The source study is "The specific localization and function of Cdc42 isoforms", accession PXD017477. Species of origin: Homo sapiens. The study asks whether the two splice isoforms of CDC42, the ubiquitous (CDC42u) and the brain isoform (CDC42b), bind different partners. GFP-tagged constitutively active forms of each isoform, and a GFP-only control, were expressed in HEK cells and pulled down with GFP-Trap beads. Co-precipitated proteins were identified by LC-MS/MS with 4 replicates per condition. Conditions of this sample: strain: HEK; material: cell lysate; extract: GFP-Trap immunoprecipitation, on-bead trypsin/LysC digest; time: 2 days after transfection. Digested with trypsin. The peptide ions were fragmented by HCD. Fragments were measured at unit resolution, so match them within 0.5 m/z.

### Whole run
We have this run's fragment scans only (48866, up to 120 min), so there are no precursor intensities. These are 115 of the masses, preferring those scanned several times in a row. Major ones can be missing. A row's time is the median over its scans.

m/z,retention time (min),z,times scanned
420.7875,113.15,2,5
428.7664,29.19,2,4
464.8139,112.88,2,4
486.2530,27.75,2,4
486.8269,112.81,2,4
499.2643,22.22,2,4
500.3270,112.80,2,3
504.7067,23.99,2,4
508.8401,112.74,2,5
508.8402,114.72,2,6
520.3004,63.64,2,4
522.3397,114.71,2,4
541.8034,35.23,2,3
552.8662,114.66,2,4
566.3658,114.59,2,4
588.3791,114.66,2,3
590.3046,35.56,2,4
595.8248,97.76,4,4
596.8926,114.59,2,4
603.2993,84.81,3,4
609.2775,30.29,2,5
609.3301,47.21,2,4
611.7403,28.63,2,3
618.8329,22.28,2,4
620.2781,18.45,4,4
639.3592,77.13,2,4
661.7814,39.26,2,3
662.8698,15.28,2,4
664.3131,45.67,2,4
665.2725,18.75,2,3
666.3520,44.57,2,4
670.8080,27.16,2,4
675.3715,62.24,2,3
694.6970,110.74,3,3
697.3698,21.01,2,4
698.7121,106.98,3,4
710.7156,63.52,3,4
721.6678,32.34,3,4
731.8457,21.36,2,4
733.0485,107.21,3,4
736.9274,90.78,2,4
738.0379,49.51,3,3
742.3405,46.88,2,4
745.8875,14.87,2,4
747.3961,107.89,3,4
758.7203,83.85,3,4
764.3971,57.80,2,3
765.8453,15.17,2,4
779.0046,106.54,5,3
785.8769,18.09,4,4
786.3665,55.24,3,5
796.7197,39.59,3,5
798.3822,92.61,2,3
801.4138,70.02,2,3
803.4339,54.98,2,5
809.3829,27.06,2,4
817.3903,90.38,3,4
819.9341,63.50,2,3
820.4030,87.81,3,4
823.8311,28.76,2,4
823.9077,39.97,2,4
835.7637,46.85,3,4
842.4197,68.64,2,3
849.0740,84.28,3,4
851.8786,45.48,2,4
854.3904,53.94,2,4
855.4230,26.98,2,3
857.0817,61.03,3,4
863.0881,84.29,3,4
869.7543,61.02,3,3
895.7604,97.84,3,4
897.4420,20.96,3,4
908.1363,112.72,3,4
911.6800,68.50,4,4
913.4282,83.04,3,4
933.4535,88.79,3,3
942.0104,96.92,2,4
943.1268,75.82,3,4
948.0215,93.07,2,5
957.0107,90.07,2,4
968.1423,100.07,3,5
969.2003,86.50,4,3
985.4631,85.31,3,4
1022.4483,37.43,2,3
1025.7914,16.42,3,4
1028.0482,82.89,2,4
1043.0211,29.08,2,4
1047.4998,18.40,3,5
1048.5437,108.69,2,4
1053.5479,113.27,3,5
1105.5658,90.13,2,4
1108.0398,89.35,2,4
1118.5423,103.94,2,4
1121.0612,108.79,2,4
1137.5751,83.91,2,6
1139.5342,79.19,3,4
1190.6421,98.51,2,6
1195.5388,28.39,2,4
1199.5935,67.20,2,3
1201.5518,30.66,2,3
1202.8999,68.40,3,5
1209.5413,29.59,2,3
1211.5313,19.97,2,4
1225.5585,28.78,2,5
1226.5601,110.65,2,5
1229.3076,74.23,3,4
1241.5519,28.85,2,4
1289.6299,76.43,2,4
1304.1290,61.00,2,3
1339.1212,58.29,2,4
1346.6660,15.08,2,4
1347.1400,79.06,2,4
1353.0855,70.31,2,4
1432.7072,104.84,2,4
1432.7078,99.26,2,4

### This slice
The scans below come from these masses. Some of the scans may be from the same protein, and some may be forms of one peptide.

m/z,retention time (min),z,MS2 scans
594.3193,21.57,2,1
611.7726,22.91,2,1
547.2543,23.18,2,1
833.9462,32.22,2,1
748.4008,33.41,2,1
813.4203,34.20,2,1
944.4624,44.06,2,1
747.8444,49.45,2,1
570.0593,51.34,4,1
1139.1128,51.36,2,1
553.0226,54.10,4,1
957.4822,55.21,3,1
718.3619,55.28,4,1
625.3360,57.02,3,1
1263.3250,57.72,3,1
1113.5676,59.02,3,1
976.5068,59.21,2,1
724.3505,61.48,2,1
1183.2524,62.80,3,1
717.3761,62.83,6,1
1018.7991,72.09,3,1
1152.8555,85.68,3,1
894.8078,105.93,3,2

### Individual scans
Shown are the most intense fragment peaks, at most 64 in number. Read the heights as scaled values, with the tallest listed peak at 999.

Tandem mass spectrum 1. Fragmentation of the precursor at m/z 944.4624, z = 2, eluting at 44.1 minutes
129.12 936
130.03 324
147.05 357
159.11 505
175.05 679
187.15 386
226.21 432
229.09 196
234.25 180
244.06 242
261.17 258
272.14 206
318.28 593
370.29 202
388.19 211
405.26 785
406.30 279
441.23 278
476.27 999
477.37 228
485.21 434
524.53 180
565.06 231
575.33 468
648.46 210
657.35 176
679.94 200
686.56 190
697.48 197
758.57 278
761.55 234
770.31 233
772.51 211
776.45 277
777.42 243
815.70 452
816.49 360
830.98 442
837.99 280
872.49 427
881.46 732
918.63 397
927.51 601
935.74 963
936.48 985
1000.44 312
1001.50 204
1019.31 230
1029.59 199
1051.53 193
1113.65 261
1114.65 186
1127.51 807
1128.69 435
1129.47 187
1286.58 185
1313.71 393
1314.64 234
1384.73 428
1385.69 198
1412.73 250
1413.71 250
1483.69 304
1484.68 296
Explained peaks:
129.12 → y(1)-H2O
147.05 → y(1)
159.11 → immonium W
244.06 → y(2)-NH3
261.17 → y(2)
318.28 → y(3)
388.19 → y(4)-NH3
405.26 → y(4)
406.30 → y(4) iso1
476.27 → y(5)
477.37 → y(5) iso1
575.33 → y(6)
657.35 → b(10) 2+
761.55 → y(7)
770.31 → b(6)
935.74 → prec-H2O 2+
1127.51 → b(9)
1128.69 → b(9) iso1
1313.71 → b(10)
1314.64 → b(10) iso1
1412.73 → b(11)
1413.71 → b(11) iso1
1483.69 → b(12)
1484.68 → b(12) iso1
Suggested sequence: QEVRQEVEEWVASGNK
Est. probability: 0.99

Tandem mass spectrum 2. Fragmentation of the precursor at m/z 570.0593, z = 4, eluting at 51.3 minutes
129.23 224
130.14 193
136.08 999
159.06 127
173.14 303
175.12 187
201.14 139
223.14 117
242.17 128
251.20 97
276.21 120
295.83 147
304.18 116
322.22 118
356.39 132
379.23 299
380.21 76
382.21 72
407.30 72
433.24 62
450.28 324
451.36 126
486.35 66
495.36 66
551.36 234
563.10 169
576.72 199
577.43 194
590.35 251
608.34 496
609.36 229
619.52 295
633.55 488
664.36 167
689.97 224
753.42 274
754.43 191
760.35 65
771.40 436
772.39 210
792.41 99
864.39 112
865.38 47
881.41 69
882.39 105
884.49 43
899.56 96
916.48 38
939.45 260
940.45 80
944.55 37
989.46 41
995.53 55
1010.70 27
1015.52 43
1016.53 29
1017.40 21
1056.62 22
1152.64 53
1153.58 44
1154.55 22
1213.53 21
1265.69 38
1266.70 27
Explained peaks:
136.08 → immonium Y
175.12 → y(1)
223.14 → a(2)
251.20 → b(2)
276.21 → y(5) 2+
304.18 → b(3)-H2O or y(2)-H2O
379.23 → y(3)
380.21 → y(3) iso1
407.30 → a(4)
433.24 → y(4)-NH3
450.28 → y(4)
451.36 → y(4) iso1
551.36 → y(5)
576.72 → b(11) 2+ or b(16) 3+
590.35 → y(6)-H2O
608.34 → y(6)
609.36 → y(6) iso1
633.55 → b(12) 2+
689.97 → b(13) 2+
753.42 → b(7)-H2O or y(7)-H2O
771.40 → y(7) or b(7)
864.39 → b(16) 2+
881.41 → y(8)-H2O
882.39 → y(8)-NH3
899.56 → y(8)
995.53 → y(9)-NH3
1152.64 → b(11)
1153.58 → b(11) iso1
1265.69 → b(12)
1266.70 → b(12) iso1
Suggested sequence: YSALHAKPNGLILQYGTAGFR
Est. probability: 0.99

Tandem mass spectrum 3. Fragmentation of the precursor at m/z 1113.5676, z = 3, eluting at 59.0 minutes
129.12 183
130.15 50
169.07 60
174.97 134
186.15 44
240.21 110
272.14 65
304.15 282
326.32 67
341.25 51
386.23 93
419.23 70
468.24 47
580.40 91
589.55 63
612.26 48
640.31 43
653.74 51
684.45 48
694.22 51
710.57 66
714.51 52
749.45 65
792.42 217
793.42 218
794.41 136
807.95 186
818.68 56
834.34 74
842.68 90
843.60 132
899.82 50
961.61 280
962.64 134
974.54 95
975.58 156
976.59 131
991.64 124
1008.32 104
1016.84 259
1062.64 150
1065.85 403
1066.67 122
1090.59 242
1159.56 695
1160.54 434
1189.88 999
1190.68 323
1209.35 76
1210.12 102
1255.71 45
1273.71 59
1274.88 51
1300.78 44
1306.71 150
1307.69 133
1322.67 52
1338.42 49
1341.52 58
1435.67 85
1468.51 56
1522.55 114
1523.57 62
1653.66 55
Explained peaks:
174.97 → y(1)
240.21 → b(2)-H2O
304.15 → y(2)
386.23 → b(3)
419.23 → y(3)
580.40 → y(10) 2+
653.74 → y(11) 2+
792.42 → y(6)
807.95 → b(14) 2+
843.60 → b(15) 2+
974.54 → y(8)-NH3 or b(26) 3+
975.58 → b(8)
991.64 → y(8)
1008.32 → b(18)-H2O 2+
1016.84 → b(18) 2+
1062.64 → y(9)
1090.59 → b(19) 2+
1159.56 → y(10)
1160.54 → y(10) iso1
1210.12 → b(22) 2+
1300.78 → b(11)
1306.71 → y(11)
1307.69 → y(11) iso1
1322.67 → b(24) 2+
1435.67 → y(12)
1522.55 → y(13)
1523.57 → y(13) iso1
1653.66 → y(14)
Suggested sequence: KEKPLIQ(deam)HPIDSQVAMSEFPAAQPLYDER
Est. probability: 0.80

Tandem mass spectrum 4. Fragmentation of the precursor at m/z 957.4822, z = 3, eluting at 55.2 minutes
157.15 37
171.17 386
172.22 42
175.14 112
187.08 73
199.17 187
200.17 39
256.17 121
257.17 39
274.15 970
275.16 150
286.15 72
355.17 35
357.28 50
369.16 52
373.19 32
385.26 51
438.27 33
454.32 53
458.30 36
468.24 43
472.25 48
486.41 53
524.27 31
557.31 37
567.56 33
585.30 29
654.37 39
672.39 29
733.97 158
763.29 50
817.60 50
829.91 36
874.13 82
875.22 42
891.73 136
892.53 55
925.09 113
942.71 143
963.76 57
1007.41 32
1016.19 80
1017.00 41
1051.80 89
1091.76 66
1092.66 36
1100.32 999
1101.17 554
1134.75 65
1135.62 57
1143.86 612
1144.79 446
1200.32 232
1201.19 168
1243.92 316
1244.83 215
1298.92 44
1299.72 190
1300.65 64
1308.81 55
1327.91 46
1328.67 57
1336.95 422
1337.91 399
Explained peaks:
157.15 → y(1)-H2O
171.17 → a(2)
175.14 → y(1)
199.17 → b(2)
256.17 → b(3)
274.15 → y(2)
385.26 → b(4)
454.32 → b(5)-H2O
472.25 → b(5)
524.27 → y(9) 2+
585.30 → b(6)
654.37 → b(7)-H2O
672.39 → b(7)
733.97 → y(19) 3+
817.60 → y(14) 2+
874.13 → y(15) 2+
891.73 → y(24) 3+
942.71 → y(16) 2+
1016.19 → y(17) 2+
1051.80 → y(18) 2+
1100.32 → y(19) 2+
1143.86 → y(20) 2+
1200.32 → y(21) 2+
1243.92 → y(22) 2+
1336.95 → y(24) 2+
Suggested sequence: VVGESLSPAFHLQLEESTGSREQDVR
Est. probability: 0.99

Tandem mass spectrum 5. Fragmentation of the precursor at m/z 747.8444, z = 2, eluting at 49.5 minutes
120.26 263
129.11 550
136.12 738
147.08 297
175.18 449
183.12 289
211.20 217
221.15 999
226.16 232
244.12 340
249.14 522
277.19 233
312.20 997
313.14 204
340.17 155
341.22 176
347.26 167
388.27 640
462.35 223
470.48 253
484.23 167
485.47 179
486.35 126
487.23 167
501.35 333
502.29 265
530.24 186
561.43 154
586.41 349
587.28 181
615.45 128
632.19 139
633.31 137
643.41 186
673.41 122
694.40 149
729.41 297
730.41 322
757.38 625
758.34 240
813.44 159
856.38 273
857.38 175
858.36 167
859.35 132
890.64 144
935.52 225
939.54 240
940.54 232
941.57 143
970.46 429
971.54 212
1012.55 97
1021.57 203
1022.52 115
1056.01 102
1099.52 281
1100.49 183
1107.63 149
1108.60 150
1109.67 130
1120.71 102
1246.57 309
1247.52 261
Explained peaks:
175.18 → y(1)
221.15 → a(2)
249.14 → b(2)
312.20 → y(2)
530.24 → y(4)
643.41 → y(5)
757.38 → y(6)
758.34 → y(6) iso1
856.38 → y(7)
857.38 → y(7) iso1
970.46 → y(8)
971.54 → y(8) iso1
1099.52 → y(9)
1100.49 → y(9) iso1
1246.57 → y(10)
1247.52 → y(10) iso1
Suggested sequence: TFFENVNLCDHR
Est. probability: 0.90

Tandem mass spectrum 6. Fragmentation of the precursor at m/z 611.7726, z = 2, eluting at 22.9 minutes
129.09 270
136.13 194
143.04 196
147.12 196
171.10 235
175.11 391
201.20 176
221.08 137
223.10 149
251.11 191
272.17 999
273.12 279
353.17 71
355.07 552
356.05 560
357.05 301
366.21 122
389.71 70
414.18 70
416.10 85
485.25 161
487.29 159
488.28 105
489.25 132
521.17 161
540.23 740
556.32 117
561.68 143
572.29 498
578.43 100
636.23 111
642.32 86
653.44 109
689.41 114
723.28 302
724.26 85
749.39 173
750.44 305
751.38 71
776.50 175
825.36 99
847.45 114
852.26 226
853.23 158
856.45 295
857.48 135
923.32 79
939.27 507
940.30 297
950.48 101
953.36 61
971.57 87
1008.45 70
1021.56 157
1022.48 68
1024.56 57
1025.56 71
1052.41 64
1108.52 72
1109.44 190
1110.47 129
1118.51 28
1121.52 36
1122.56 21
Explained peaks:
143.04 → a(2)
171.10 → b(2)
175.11 → y(1)
353.17 → b(4)-H2O
521.17 → y(4)
636.23 → y(5)
723.28 → y(6)
724.26 → y(6) iso1
852.26 → y(7)
853.23 → y(7) iso1
939.27 → y(8)
940.30 → y(8) iso1
1052.41 → y(9)
1109.44 → y(10)
1110.47 → y(10) iso1
Suggested sequence: LGLSESDENCR
Est. probability: 0.90

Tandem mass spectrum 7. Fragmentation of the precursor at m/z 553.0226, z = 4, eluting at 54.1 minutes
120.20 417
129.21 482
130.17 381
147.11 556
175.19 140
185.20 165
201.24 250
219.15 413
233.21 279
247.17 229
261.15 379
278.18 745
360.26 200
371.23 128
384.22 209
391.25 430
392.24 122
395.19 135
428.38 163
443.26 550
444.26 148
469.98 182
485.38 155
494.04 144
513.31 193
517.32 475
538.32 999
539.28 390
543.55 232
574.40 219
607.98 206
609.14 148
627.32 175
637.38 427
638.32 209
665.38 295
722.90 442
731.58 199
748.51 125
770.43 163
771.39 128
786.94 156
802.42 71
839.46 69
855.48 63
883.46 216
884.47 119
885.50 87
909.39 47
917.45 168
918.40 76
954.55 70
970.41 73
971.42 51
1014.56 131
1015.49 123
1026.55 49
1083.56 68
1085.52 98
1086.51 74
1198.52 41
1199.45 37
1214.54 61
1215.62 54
Explained peaks:
120.20 → immonium F
129.21 → y(1)-H2O
147.11 → y(1)
219.15 → a(2)
247.17 → b(2)
261.15 → y(2)-NH3
278.18 → y(2)
384.22 → b(3)
391.25 → y(3)
392.24 → y(3) iso1
513.31 → b(4)
538.32 → y(4)
539.28 → y(4) iso1
543.55 → b(9) 2+
607.98 → b(10) 2+
637.38 → y(5)
638.32 → y(5) iso1
665.38 → b(11) 2+
722.90 → b(12) 2+
748.51 → y(6)-NH3
770.43 → b(6)
786.94 → b(13) 2+
855.48 → a(7)
883.46 → b(7)
884.47 → b(7) iso1
1014.56 → b(8)
1085.52 → b(9)
1086.51 → b(9) iso1
1214.54 → b(10)
1215.62 → b(10) iso1
Suggested sequence: FVHEKEIMAEDDQVFLMK
Est. probability: 0.99

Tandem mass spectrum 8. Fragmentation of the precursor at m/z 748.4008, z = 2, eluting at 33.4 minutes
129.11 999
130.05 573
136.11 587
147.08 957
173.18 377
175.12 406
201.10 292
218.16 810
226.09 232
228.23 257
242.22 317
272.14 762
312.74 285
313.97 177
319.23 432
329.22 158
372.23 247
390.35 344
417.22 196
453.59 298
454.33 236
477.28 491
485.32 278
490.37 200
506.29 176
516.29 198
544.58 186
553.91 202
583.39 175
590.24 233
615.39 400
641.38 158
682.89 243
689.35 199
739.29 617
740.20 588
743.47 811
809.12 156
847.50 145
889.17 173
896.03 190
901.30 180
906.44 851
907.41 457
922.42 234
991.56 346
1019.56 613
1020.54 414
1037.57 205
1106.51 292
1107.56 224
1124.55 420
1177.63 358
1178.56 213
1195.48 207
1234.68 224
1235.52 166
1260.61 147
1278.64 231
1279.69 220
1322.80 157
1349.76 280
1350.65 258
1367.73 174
Explained peaks:
129.11 → a(1)
136.11 → immonium Y
147.08 → y(1)
201.10 → y(2)-NH3
218.16 → y(2)
319.23 → y(3)
372.23 → y(4)-H2O or b(6) 2+
390.35 → y(4)
417.22 → b(3)
477.28 → y(5)
516.29 → b(4)
553.91 → b(9) 2+
590.24 → y(6)
615.39 → b(5)
739.29 → prec-H2O 2+
743.47 → b(6)
906.44 → b(7)
907.41 → b(7) iso1
1019.56 → b(8)
1020.54 → b(8) iso1
1106.51 → b(9)
1107.56 → b(9) iso1
1177.63 → b(10)
1178.56 → b(10) iso1
1260.61 → b(11)-H2O
1278.64 → b(11)
1279.69 → b(11) iso1
1349.76 → b(12)
1350.65 → b(12) iso1
Suggested sequence: REMVVQYISATAK
Est. probability: 0.99

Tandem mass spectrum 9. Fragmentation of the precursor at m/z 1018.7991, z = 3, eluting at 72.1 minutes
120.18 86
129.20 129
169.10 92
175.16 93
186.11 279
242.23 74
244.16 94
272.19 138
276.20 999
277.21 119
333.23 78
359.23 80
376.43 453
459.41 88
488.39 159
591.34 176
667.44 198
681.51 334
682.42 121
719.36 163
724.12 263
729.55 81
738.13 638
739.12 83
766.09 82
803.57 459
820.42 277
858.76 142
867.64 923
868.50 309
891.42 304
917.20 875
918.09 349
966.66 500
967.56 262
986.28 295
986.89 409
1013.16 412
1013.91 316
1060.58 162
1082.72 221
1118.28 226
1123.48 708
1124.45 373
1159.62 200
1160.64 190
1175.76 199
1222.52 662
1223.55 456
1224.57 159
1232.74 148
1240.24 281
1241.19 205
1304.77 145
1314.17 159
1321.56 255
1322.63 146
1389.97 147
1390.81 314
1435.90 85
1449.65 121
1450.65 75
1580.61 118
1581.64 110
Explained peaks:
120.18 → immonium F
169.10 → b(2)-NH3
175.16 → y(1)
186.11 → b(2)
276.20 → y(2)
333.23 → b(3)
488.39 → y(4)
591.34 → y(5)
681.51 → b(11) 2+
719.36 → y(6)
738.13 → b(12) 2+
803.57 → b(13) 2+
820.42 → y(7)
867.64 → b(14) 2+
891.42 → y(8)
917.20 → b(15) 2+
966.66 → b(16) 2+
1013.16 → prec-H2O 3+
1060.58 → b(9)-NH3
1082.72 → b(18) 2+
1118.28 → b(19) 2+
1123.48 → y(10)
1124.45 → y(10) iso1
1159.62 → b(20)-H2O 2+
1175.76 → y(20) 2+
1222.52 → y(11)
1223.55 → y(11) iso1
1232.74 → b(21) 2+
1240.24 → y(21) 2+
1321.56 → y(12)
1322.63 → y(12) iso1
1389.97 → b(24) 2+
1449.65 → y(13)
1450.65 → y(13) iso1
1580.61 → y(14)
1581.64 → y(14) iso1
Suggested sequence: ANFDKESERHFIMQVVCEATQCPDTR
Est. probability: 0.90

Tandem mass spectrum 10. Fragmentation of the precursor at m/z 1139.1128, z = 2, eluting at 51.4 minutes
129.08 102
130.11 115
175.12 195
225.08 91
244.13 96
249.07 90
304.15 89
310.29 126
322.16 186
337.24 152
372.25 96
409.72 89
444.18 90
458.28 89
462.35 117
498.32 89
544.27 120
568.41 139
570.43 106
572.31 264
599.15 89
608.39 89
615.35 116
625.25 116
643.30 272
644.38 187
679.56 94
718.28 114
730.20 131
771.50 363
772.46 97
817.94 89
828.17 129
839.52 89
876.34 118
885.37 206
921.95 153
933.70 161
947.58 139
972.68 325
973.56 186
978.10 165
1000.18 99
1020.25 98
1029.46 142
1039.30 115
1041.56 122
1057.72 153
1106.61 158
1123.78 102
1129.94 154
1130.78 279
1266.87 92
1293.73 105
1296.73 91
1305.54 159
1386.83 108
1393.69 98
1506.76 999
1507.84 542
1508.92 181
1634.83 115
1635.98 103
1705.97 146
Explained peaks:
175.12 → y(1)
304.15 → b(3)-H2O or y(2)-H2O
322.16 → b(3) or y(2)
544.27 → a(5)
572.31 → b(5)
608.39 → y(6)
615.35 → a(6)
625.25 → b(6)-H2O
643.30 → b(6)
771.50 → b(7) or y(7)
817.94 → y(15) 2+
921.95 → y(17) 2+
1057.72 → y(20) 2+
1129.94 → prec-H2O 2+
1506.76 → y(14)
1507.84 → y(14) iso1
1634.83 → y(15)
1635.98 → y(15) iso1
1705.97 → y(16)
Suggested sequence: YSALHAKPNGLILQYGTAGFR
Est. probability: 0.99

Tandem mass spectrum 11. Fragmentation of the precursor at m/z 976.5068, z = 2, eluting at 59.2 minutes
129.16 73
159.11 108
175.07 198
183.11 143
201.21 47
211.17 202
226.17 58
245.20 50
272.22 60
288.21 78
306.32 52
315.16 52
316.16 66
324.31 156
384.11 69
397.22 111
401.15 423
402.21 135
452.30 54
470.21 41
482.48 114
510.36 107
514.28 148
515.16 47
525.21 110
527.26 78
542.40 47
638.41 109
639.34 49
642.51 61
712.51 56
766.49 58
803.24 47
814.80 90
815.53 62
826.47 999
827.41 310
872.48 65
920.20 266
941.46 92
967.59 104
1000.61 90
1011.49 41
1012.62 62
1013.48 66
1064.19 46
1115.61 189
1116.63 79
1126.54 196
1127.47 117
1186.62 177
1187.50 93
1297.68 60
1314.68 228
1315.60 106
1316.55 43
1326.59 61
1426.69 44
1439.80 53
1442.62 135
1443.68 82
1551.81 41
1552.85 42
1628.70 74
Explained peaks:
159.11 → immonium W
175.07 → y(1)
183.11 → a(2)
211.17 → b(2)
306.32 → b(3)-H2O
324.31 → b(3)
401.15 → y(3)
402.21 → y(3) iso1
482.48 → a(4)
510.36 → b(4)
514.28 → y(4)
515.16 → y(4) iso1
638.41 → b(5)
639.34 → b(5) iso1
642.51 → y(5)
712.51 → y(6)-NH3
766.49 → b(6)
814.80 → y(14) 2+
826.47 → y(7)
827.41 → y(7) iso1
920.20 → y(16) 2+
941.46 → y(8)
967.59 → prec-H2O 2+
1011.49 → b(9)
1012.62 → y(9)
1115.61 → y(10)
1116.63 → y(10) iso1
1126.54 → b(10)
1127.47 → b(10) iso1
1186.62 → y(11)
1187.50 → y(11) iso1
1297.68 → y(12)-NH3
1314.68 → y(12)
1315.60 → y(12) iso1
1442.62 → y(13)
1443.68 → y(13) iso1
1551.81 → b(14)
1552.85 → b(14) iso1
1628.70 → y(14)
Suggested sequence: LPLWQQACADPSKIPER
Est. probability: 0.90

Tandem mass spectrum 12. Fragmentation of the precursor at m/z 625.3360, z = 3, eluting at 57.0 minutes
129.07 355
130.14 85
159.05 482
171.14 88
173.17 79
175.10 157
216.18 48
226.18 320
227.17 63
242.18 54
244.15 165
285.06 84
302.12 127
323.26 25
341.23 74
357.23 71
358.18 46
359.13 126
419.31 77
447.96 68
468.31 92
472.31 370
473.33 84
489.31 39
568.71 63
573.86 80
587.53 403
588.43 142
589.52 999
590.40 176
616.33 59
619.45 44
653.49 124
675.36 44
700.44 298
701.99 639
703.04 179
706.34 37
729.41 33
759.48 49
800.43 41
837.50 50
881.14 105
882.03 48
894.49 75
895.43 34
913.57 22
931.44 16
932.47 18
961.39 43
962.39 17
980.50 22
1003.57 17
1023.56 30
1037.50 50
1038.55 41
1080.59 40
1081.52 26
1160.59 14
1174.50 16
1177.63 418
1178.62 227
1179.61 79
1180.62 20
Explained peaks:
159.05 → immonium W
171.14 → b(2)
175.10 → y(1)
357.23 → b(3)
419.31 → y(7) 2+
447.96 → y(8) 2+
468.31 → y(13) 3+ or b(13) 3+
472.31 → y(4)
473.33 → y(4) iso1
587.53 → y(5) or b(11) 2+
589.52 → y(11) 2+
653.49 → y(12) 2+
700.44 → y(6)
701.99 → b(13) 2+ or y(13) 2+
759.48 → y(14) 2+
837.50 → y(7)
881.14 → y(16) 2+
894.49 → y(8)
895.43 → y(8) iso1
980.50 → b(9)
1023.56 → y(9)
1037.50 → b(10)
1038.55 → b(10) iso1
1080.59 → y(10)
1081.52 → y(10) iso1
1174.50 → b(11)
1177.63 → y(11)
1178.62 → y(11) iso1
Suggested sequence: LGWDPKPGEGHLDALLR
Est. probability: 0.99

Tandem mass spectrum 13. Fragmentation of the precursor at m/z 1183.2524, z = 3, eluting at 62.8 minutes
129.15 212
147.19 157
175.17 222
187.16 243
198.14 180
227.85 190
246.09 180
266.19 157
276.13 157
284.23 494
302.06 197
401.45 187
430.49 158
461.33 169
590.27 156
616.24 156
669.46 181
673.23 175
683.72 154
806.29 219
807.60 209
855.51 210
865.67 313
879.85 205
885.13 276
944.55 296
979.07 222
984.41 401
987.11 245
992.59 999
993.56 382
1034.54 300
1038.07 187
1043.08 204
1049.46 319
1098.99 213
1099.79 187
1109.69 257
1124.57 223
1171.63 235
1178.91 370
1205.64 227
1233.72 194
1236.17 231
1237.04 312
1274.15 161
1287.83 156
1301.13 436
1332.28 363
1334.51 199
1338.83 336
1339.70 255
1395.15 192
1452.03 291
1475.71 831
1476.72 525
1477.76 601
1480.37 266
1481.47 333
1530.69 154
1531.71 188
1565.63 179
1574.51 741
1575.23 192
Explained peaks:
175.17 → y(1)
187.16 → a(2)
276.13 → y(2)
284.23 → b(3)-H2O
302.06 → b(3)
401.45 → b(4)
855.51 → b(9)-H2O
879.85 → b(17) 2+
992.59 → y(17) 2+
1043.08 → y(18) 2+
1171.63 → y(20) 2+
1236.17 → y(21) 2+
1237.04 → b(23) 2+
1395.15 → y(24) 2+
1452.03 → y(25) 2+
1480.37 → y(26) 2+
1530.69 → y(27) 2+
1574.51 → y(28) 2+
Suggested sequence: ITSVSTGNLCTEEQTPPPRPEAYPIPTQTYTR
Est. probability: 0.90

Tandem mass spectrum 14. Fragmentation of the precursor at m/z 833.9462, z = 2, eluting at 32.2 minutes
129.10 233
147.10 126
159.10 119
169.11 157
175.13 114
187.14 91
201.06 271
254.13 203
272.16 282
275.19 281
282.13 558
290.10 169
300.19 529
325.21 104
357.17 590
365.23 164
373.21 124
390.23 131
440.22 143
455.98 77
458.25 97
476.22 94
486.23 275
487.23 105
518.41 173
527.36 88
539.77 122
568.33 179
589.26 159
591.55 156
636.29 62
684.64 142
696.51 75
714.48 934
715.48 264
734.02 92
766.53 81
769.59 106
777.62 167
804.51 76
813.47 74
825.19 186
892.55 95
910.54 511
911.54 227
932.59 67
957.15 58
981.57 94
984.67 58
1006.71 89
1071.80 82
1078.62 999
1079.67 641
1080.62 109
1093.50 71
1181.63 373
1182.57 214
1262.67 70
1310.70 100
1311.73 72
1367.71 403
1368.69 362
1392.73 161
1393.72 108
Explained peaks:
129.10 → y(1)-H2O
147.10 → y(1)
201.06 → b(2)
272.16 → a(3)
275.19 → y(2)
282.13 → b(3)-H2O
300.19 → b(3)
357.17 → b(4)
373.21 → y(3)-NH3
390.23 → y(3)
455.98 → y(8) 2+
458.25 → a(5)
486.23 → b(5)
487.23 → b(5) iso1
518.41 → y(4)
539.77 → y(10) 2+
589.26 → b(6)
591.55 → y(11) 2+
684.64 → y(13) 2+
696.51 → y(6)-H2O
714.48 → y(6)
715.48 → y(6) iso1
734.02 → y(14) 2+
777.62 → y(15) 2+
813.47 → y(7)
825.19 → prec-H2O 2+
892.55 → y(8)-H2O
910.54 → y(8)
911.54 → y(8) iso1
981.57 → y(9)
1078.62 → y(10)
1079.67 → y(10) iso1
1181.63 → y(11)
1182.57 → y(11) iso1
1310.70 → y(12)
1311.73 → y(12) iso1
1367.71 → y(13)
1368.69 → y(13) iso1
1392.73 → b(14)
1393.72 → b(14) iso1
Suggested sequence: [+42.0106]-ASVGECPAPVPVKDKK
Est. probability: 0.90

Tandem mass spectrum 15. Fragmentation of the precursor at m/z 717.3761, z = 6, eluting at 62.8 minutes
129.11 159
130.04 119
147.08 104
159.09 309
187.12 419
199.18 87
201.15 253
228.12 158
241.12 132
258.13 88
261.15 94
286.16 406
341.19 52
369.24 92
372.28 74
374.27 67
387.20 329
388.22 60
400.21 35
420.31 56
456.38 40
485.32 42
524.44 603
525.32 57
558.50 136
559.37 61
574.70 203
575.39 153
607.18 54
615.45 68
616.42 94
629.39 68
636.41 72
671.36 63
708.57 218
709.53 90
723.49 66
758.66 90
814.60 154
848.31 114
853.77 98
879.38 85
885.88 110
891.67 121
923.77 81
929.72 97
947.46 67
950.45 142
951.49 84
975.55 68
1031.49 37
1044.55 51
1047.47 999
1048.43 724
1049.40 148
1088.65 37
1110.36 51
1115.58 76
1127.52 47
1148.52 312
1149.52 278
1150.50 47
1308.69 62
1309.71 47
Relative to scan 1, the neutral mass is about 2411.30 Da heavier. Shared peaks include that scan's b(9), y(1) and y(2).
Explained peaks:
129.11 → y(1)-H2O
147.08 → y(1)
159.09 → immonium W
241.12 → b(2)-NH3
258.13 → b(2)
261.15 → y(2)
374.27 → y(3)
456.38 → y(4)-NH3
485.32 → a(4)
558.50 → y(10) 2+
615.45 → y(11) 2+
636.41 → y(5)
708.57 → y(13) 2+
723.49 → y(6)
814.60 → b(14) 2+ or y(15) 2+
853.77 → y(23) 3+ or b(22) 3+
891.67 → y(24) 3+ or b(23) 3+
947.46 → y(8)
1110.36 → b(9)-NH3
1115.58 → y(10)
1127.52 → b(9)
Suggested sequence: QEVRQEVEEWVASGNKRPHLSVILVGENPASHSYVLNK
Est. probability: 0.90

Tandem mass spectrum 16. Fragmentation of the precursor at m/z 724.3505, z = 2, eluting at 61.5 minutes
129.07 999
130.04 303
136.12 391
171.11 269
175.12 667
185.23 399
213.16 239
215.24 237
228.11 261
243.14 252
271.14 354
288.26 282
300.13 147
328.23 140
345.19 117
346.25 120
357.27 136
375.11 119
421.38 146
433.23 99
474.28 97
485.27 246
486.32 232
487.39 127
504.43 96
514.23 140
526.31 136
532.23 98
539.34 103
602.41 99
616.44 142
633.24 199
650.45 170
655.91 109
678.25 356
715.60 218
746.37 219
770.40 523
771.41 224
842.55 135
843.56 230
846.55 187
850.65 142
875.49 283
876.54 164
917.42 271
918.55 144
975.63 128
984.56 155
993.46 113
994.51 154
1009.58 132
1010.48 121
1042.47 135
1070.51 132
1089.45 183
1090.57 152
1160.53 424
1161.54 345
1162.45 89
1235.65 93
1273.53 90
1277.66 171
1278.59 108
Explained peaks:
136.12 → immonium Y
175.12 → y(1)
271.14 → b(2)-NH3
288.26 → b(2)
328.23 → b(3)-NH3 or y(5)-H2O 2+
345.19 → b(3)
514.23 → b(4)-NH3
526.31 → y(4)
678.25 → b(5)
715.60 → prec-H2O 2+
770.40 → y(6)
771.41 → y(6) iso1
917.42 → y(7)
918.55 → y(7) iso1
1009.58 → b(8)
1160.53 → y(9)
1161.54 → y(9) iso1
1273.53 → b(10)
Suggested sequence: MRGWFPFSYTR
Est. probability: 0.99

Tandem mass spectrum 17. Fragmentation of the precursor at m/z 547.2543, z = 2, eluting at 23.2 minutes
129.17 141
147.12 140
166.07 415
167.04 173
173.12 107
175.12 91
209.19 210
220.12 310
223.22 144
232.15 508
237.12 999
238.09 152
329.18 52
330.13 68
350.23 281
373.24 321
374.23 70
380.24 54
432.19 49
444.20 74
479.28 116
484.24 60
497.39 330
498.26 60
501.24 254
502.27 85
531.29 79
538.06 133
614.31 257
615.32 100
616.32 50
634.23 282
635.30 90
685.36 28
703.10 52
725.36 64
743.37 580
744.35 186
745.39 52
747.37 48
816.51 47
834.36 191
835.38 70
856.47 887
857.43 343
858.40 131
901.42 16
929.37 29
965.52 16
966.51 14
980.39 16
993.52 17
Explained peaks:
129.17 → y(1)-H2O
147.12 → y(1)
232.15 → a(2)
329.18 → b(3)-H2O
330.13 → b(3)-NH3
373.24 → y(3)
432.19 → a(4)
531.29 → y(5)
538.06 → prec-H2O 2+
634.23 → y(6)
635.30 → y(6) iso1
703.10 → b(7)-H2O
747.37 → y(7)
816.51 → y(8)-H2O
834.36 → y(8)
835.38 → y(8) iso1
929.37 → b(9)-H2O
Suggested sequence: QMSLCGTPEK
Est. probability: 0.90

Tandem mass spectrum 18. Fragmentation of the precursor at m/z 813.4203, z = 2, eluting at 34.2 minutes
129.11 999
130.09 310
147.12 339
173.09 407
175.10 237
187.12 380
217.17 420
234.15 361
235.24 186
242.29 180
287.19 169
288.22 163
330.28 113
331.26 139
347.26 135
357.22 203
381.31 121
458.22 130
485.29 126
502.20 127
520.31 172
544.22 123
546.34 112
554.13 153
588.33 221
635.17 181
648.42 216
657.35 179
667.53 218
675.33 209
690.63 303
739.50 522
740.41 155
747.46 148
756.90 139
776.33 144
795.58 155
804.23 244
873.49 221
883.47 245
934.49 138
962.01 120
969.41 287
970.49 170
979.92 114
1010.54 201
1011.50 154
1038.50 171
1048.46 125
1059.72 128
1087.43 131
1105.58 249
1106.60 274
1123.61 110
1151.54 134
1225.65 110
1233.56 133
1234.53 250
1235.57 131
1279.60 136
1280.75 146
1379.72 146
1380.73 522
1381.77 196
Explained peaks:
129.11 → y(1)-H2O
147.12 → y(1)
217.17 → y(2)-NH3
234.15 → y(2)
242.29 → b(2)
330.28 → y(3)-NH3
347.26 → y(3)
357.22 → b(3)
458.22 → y(4)-NH3
485.29 → y(8) 2+
502.20 → b(4)-H2O
520.31 → b(4)
588.33 → y(5)
657.35 → b(5)
756.90 → y(12) 2+
969.41 → y(8)
970.49 → y(8) iso1
1038.50 → b(8)
1106.60 → y(9)
1123.61 → a(9)
1151.54 → b(9)
1279.60 → b(10)
Suggested sequence: IKDYHSYMLQISK
Est. probability: 0.99

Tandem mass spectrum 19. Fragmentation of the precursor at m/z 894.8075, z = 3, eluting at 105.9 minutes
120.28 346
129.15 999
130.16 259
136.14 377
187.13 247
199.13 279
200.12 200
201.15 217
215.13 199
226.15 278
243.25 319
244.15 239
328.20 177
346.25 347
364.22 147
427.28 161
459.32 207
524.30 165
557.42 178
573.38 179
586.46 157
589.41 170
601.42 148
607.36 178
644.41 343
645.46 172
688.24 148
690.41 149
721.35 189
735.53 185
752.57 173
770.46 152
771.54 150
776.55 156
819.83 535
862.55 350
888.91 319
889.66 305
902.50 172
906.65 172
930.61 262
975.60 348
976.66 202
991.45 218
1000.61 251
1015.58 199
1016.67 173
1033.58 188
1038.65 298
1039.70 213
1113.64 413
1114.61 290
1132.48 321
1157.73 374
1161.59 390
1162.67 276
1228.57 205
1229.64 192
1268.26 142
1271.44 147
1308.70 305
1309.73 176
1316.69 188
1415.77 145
Explained peaks:
120.28 → immonium F
129.15 → y(1)-H2O
199.13 → a(2)
201.15 → y(2)-NH3
328.20 → y(3)-H2O
346.25 → y(3)
364.22 → b(3)
459.32 → y(4)
601.42 → y(6)
607.36 → b(5)
688.24 → b(6)-H2O or b(12) 2+
752.57 → b(13)-H2O 2+
819.83 → y(23) 3+
862.55 → y(9)
888.91 → prec-H2O 3+
930.61 → b(17)-H2O 2+ or y(18)-H2O 2+
975.60 → y(10)
976.66 → y(10) iso1
1015.58 → b(9)-H2O
1033.58 → b(9)
1038.65 → y(20) 2+
1132.48 → b(10)
1161.59 → y(12)
1162.67 → y(12) iso1
1228.57 → y(23) 2+ or b(11)-H2O
1308.70 → y(13)
1309.73 → y(13) iso1
Suggested sequence: EPHGWVVDLVNKFGELGGFAAIQAK
Est. probability: 0.99

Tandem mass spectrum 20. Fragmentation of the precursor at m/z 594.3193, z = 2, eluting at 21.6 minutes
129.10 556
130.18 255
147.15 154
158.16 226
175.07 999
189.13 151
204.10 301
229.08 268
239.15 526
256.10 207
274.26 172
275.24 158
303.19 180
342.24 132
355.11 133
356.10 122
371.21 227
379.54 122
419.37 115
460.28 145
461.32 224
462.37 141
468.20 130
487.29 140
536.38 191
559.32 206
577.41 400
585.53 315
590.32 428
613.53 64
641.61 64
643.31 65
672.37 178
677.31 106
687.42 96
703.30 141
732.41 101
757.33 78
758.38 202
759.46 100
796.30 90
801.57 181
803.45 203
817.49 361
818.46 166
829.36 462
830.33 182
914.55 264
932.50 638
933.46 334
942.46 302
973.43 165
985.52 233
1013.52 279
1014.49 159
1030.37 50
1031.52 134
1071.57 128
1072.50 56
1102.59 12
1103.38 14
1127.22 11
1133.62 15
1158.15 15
Explained peaks:
158.16 → y(1)-NH3
175.07 → y(1)
229.08 → y(2)-NH3
239.15 → b(2)-NH3
256.10 → b(2)
342.24 → y(3)-NH3
371.21 → b(3)
468.20 → b(4)-NH3
487.29 → y(5)
585.53 → prec-H2O 2+
590.32 → y(6)
703.30 → y(7)
758.38 → b(7)
759.46 → b(7) iso1
817.49 → y(8)
818.46 → y(8) iso1
829.36 → b(8)
830.33 → b(8) iso1
932.50 → y(9)
933.46 → y(9) iso1
942.46 → b(9)
985.52 → a(10)
1013.52 → b(10)
1014.49 → b(10) iso1
1071.57 → y(10)-NH3
1072.50 → y(10)-NH3 iso1
Suggested sequence: VRDNICGALAR
Est. probability: 0.90

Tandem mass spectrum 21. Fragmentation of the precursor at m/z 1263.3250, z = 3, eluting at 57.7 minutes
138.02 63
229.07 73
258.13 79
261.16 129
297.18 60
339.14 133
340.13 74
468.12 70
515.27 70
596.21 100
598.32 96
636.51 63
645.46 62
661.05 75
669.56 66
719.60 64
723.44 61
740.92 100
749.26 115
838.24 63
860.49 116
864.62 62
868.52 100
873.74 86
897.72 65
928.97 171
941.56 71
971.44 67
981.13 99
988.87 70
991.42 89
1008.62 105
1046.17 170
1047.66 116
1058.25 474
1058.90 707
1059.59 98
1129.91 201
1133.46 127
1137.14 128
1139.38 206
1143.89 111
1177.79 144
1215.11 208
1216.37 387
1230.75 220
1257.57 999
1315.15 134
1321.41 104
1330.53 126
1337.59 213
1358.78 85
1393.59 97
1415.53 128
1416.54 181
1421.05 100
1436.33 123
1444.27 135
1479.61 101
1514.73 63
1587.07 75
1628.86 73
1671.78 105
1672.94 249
Explained peaks:
258.13 → b(2)
261.16 → y(2)
339.14 → b(3)-H2O
468.12 → b(4)-H2O
598.32 → b(5)-NH3
636.51 → y(5)
723.44 → y(6)
860.49 → y(7)
971.44 → b(8)
1058.25 → y(29) 3+ or b(9)
1137.14 → b(20) 2+
1215.11 → b(22) 2+
1358.78 → y(12)
1415.53 → y(13)
1421.05 → b(26) 2+
1444.27 → y(27) 2+
1514.73 → y(14)
1587.07 → y(29) 2+
Suggested sequence: QEVEEWVASGNKRPHLSVILVGENPASHSYVLNK via the M+1 peak
Est. probability: 0.90

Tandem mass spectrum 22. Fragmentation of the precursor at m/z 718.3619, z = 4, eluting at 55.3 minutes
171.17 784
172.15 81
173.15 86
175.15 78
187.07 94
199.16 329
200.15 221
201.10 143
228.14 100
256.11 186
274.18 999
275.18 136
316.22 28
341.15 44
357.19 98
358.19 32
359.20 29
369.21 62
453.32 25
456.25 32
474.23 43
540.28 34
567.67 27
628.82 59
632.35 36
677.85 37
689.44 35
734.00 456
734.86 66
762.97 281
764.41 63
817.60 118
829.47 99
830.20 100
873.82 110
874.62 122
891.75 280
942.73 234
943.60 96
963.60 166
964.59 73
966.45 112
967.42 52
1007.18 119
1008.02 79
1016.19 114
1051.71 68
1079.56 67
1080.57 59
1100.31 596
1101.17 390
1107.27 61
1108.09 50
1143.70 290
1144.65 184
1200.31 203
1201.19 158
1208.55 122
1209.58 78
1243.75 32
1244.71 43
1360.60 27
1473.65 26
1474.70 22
Same neutral mass as scan 4, in a different charge state and at about the same time. Recurring here: that scan's y(17) 2+, y(18) 2+, y(19) 2+, y(19) 3+, y(20) 2+, y(21) 2+, y(22) 2+ and y(24) 3+.
Explained peaks:
171.17 → a(2)
175.15 → y(1)
199.16 → b(2)
228.14 → a(3)
256.11 → b(3)
274.18 → y(2)
357.19 → a(4)
628.82 → y(16) 3+
632.35 → y(11) 2+
677.85 → y(17) 3+
734.00 → y(19) 3+
762.97 → y(20) 3+
817.60 → y(14) 2+
829.47 → y(22) 3+
873.82 → y(15) 2+
891.75 → y(24) 3+
942.73 → y(16) 2+
1007.18 → y(17)-H2O 2+
1016.19 → y(17) 2+
1051.71 → y(18) 2+
1100.31 → y(19) 2+
1143.70 → y(20) 2+
1200.31 → y(21) 2+
1243.75 → y(22) 2+
Suggested sequence: VVGESLSPAFHLQLEESTGSREQDVR
Est. probability: 0.99

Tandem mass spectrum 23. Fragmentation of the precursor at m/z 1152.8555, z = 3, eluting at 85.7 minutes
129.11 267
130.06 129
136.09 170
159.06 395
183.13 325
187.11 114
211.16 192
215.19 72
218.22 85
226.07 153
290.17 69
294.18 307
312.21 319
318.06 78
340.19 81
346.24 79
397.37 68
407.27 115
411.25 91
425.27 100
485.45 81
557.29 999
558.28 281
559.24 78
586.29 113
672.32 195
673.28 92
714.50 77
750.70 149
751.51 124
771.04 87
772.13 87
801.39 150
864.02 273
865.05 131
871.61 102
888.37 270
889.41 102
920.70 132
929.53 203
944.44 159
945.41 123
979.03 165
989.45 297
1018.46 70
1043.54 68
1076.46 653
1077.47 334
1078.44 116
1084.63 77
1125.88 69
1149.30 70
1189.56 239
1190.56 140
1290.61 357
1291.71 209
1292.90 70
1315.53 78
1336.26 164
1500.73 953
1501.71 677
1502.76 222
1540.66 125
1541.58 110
Explained peaks:
129.11 → y(1)-H2O
136.09 → immonium Y
159.06 → immonium W
218.22 → y(2)
226.07 → b(4) 2+
346.24 → y(3)
557.29 → y(5)
558.28 → y(5) iso1
672.32 → y(6)
673.28 → y(6) iso1
801.39 → y(7)
888.37 → y(8)
889.41 → y(8) iso1
929.53 → b(17) 2+
979.03 → b(18) 2+
989.45 → y(9)
1018.46 → b(19)-H2O 2+
1076.46 → y(10)
1077.47 → y(10) iso1
1189.56 → y(11)
1190.56 → y(11) iso1
1290.61 → y(12)
1291.71 → y(12) iso1
1500.73 → y(14)
1501.71 → y(14) iso1
Suggested sequence: KFCAGGSYVGED[-18.0106]CPQWM[+15.9949]VPITISTSEDPNQAK
Est. probability: 0.15
Competing matches: KFCAGGSYVGE[-18.0106]DCPQWM[+15.9949]VPITISTSEDPNQAK 0.15; KFCAGGS[-18.0106]YVGEDCPQWM[+15.9949]VPITISTSEDPNQAK 0.10
Localization is not certain.

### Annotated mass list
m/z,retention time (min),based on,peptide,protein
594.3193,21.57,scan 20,VRDNICGALAR,IPO4
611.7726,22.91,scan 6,LGLSESDENCR,USP24
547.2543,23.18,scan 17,QMSLCGTPEK,USP24
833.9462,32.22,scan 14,[+42.0106]-ASVGECPAPVPVKDKK,ATP5MF
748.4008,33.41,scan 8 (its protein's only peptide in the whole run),REMVVQYISATAK,DIAPH2 (rests on one peptide)
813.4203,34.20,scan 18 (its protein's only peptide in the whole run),IKDYHSYMLQISK,SUPT7L (rests on one peptide)
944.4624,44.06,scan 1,QEVRQEVEEWVASGNK,MTHFD2
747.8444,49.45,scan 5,TFFENVNLCDHR,USP24
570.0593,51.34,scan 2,YSALHAKPNGLILQYGTAGFR,PGM3
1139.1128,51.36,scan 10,YSALHAKPNGLILQYGTAGFR,PGM3
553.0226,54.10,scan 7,FVHEKEIMAEDDQVFLMK,DYNC1LI1
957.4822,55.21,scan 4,VVGESLSPAFHLQLEESTGSREQDVR,SPTLC1
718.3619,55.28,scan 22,VVGESLSPAFHLQLEESTGSREQDVR,SPTLC1
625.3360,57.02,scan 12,LGWDPKPGEGHLDALLR,NPEPPS
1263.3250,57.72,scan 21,QEVEEWVASGNKRPHLSVILVGENPASHSYVLNK via the M+1 peak,MTHFD2
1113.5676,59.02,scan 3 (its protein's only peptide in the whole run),KEKPLIQ(deam)HPIDSQVAMSEFPAAQPLYDER (uncertain),"DIAPH2, if the peptide is right (rests on one peptide)"
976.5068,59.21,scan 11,LPLWQQACADPSKIPER,BAIAP2
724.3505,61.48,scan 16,MRGWFPFSYTR,BAIAP2
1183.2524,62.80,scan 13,ITSVSTGNLCTEEQTPPPRPEAYPIPTQTYTR,AFDN
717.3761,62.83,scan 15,QEVRQEVEEWVASGNKRPHLSVILVGENPASHSYVLNK,MTHFD2
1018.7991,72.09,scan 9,ANFDKESERHFIMQVVCEATQCPDTR,KPNB1
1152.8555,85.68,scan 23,KFCAGGSYVGED[-18.0106]CPQWM[+15.9949]VPITISTSEDPNQAK (only a guess),"NPEPPS, if the peptide is right"
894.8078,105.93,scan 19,EPHGWVVDLVNKFGELGGFAAIQAK,USP24

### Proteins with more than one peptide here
- Scans 1, 15 and 21: 3 peptides of Bifunctional methylenetetrahydrofolate dehydrogenase/cyclohydrolase, mitochondrial (MTHFD2, P13995). These scans cover residues 51-88 of its 350 residues.
- Scans 5, 6, 17 and 19: 4 peptides of Ubiquitin carboxyl-terminal hydrolase 24 (USP24, Q9UPU5). These scans cover residues 163-173, 276-300, 794-805 and 1283-1292 of its 2620 residues.
- Scans 11 and 16: 2 peptides of BAR/IMD domain-containing adapter protein 2 (BAIAP2, Q9UQB8). These scans cover residues 223-239 and 423-433 of its 552 residues.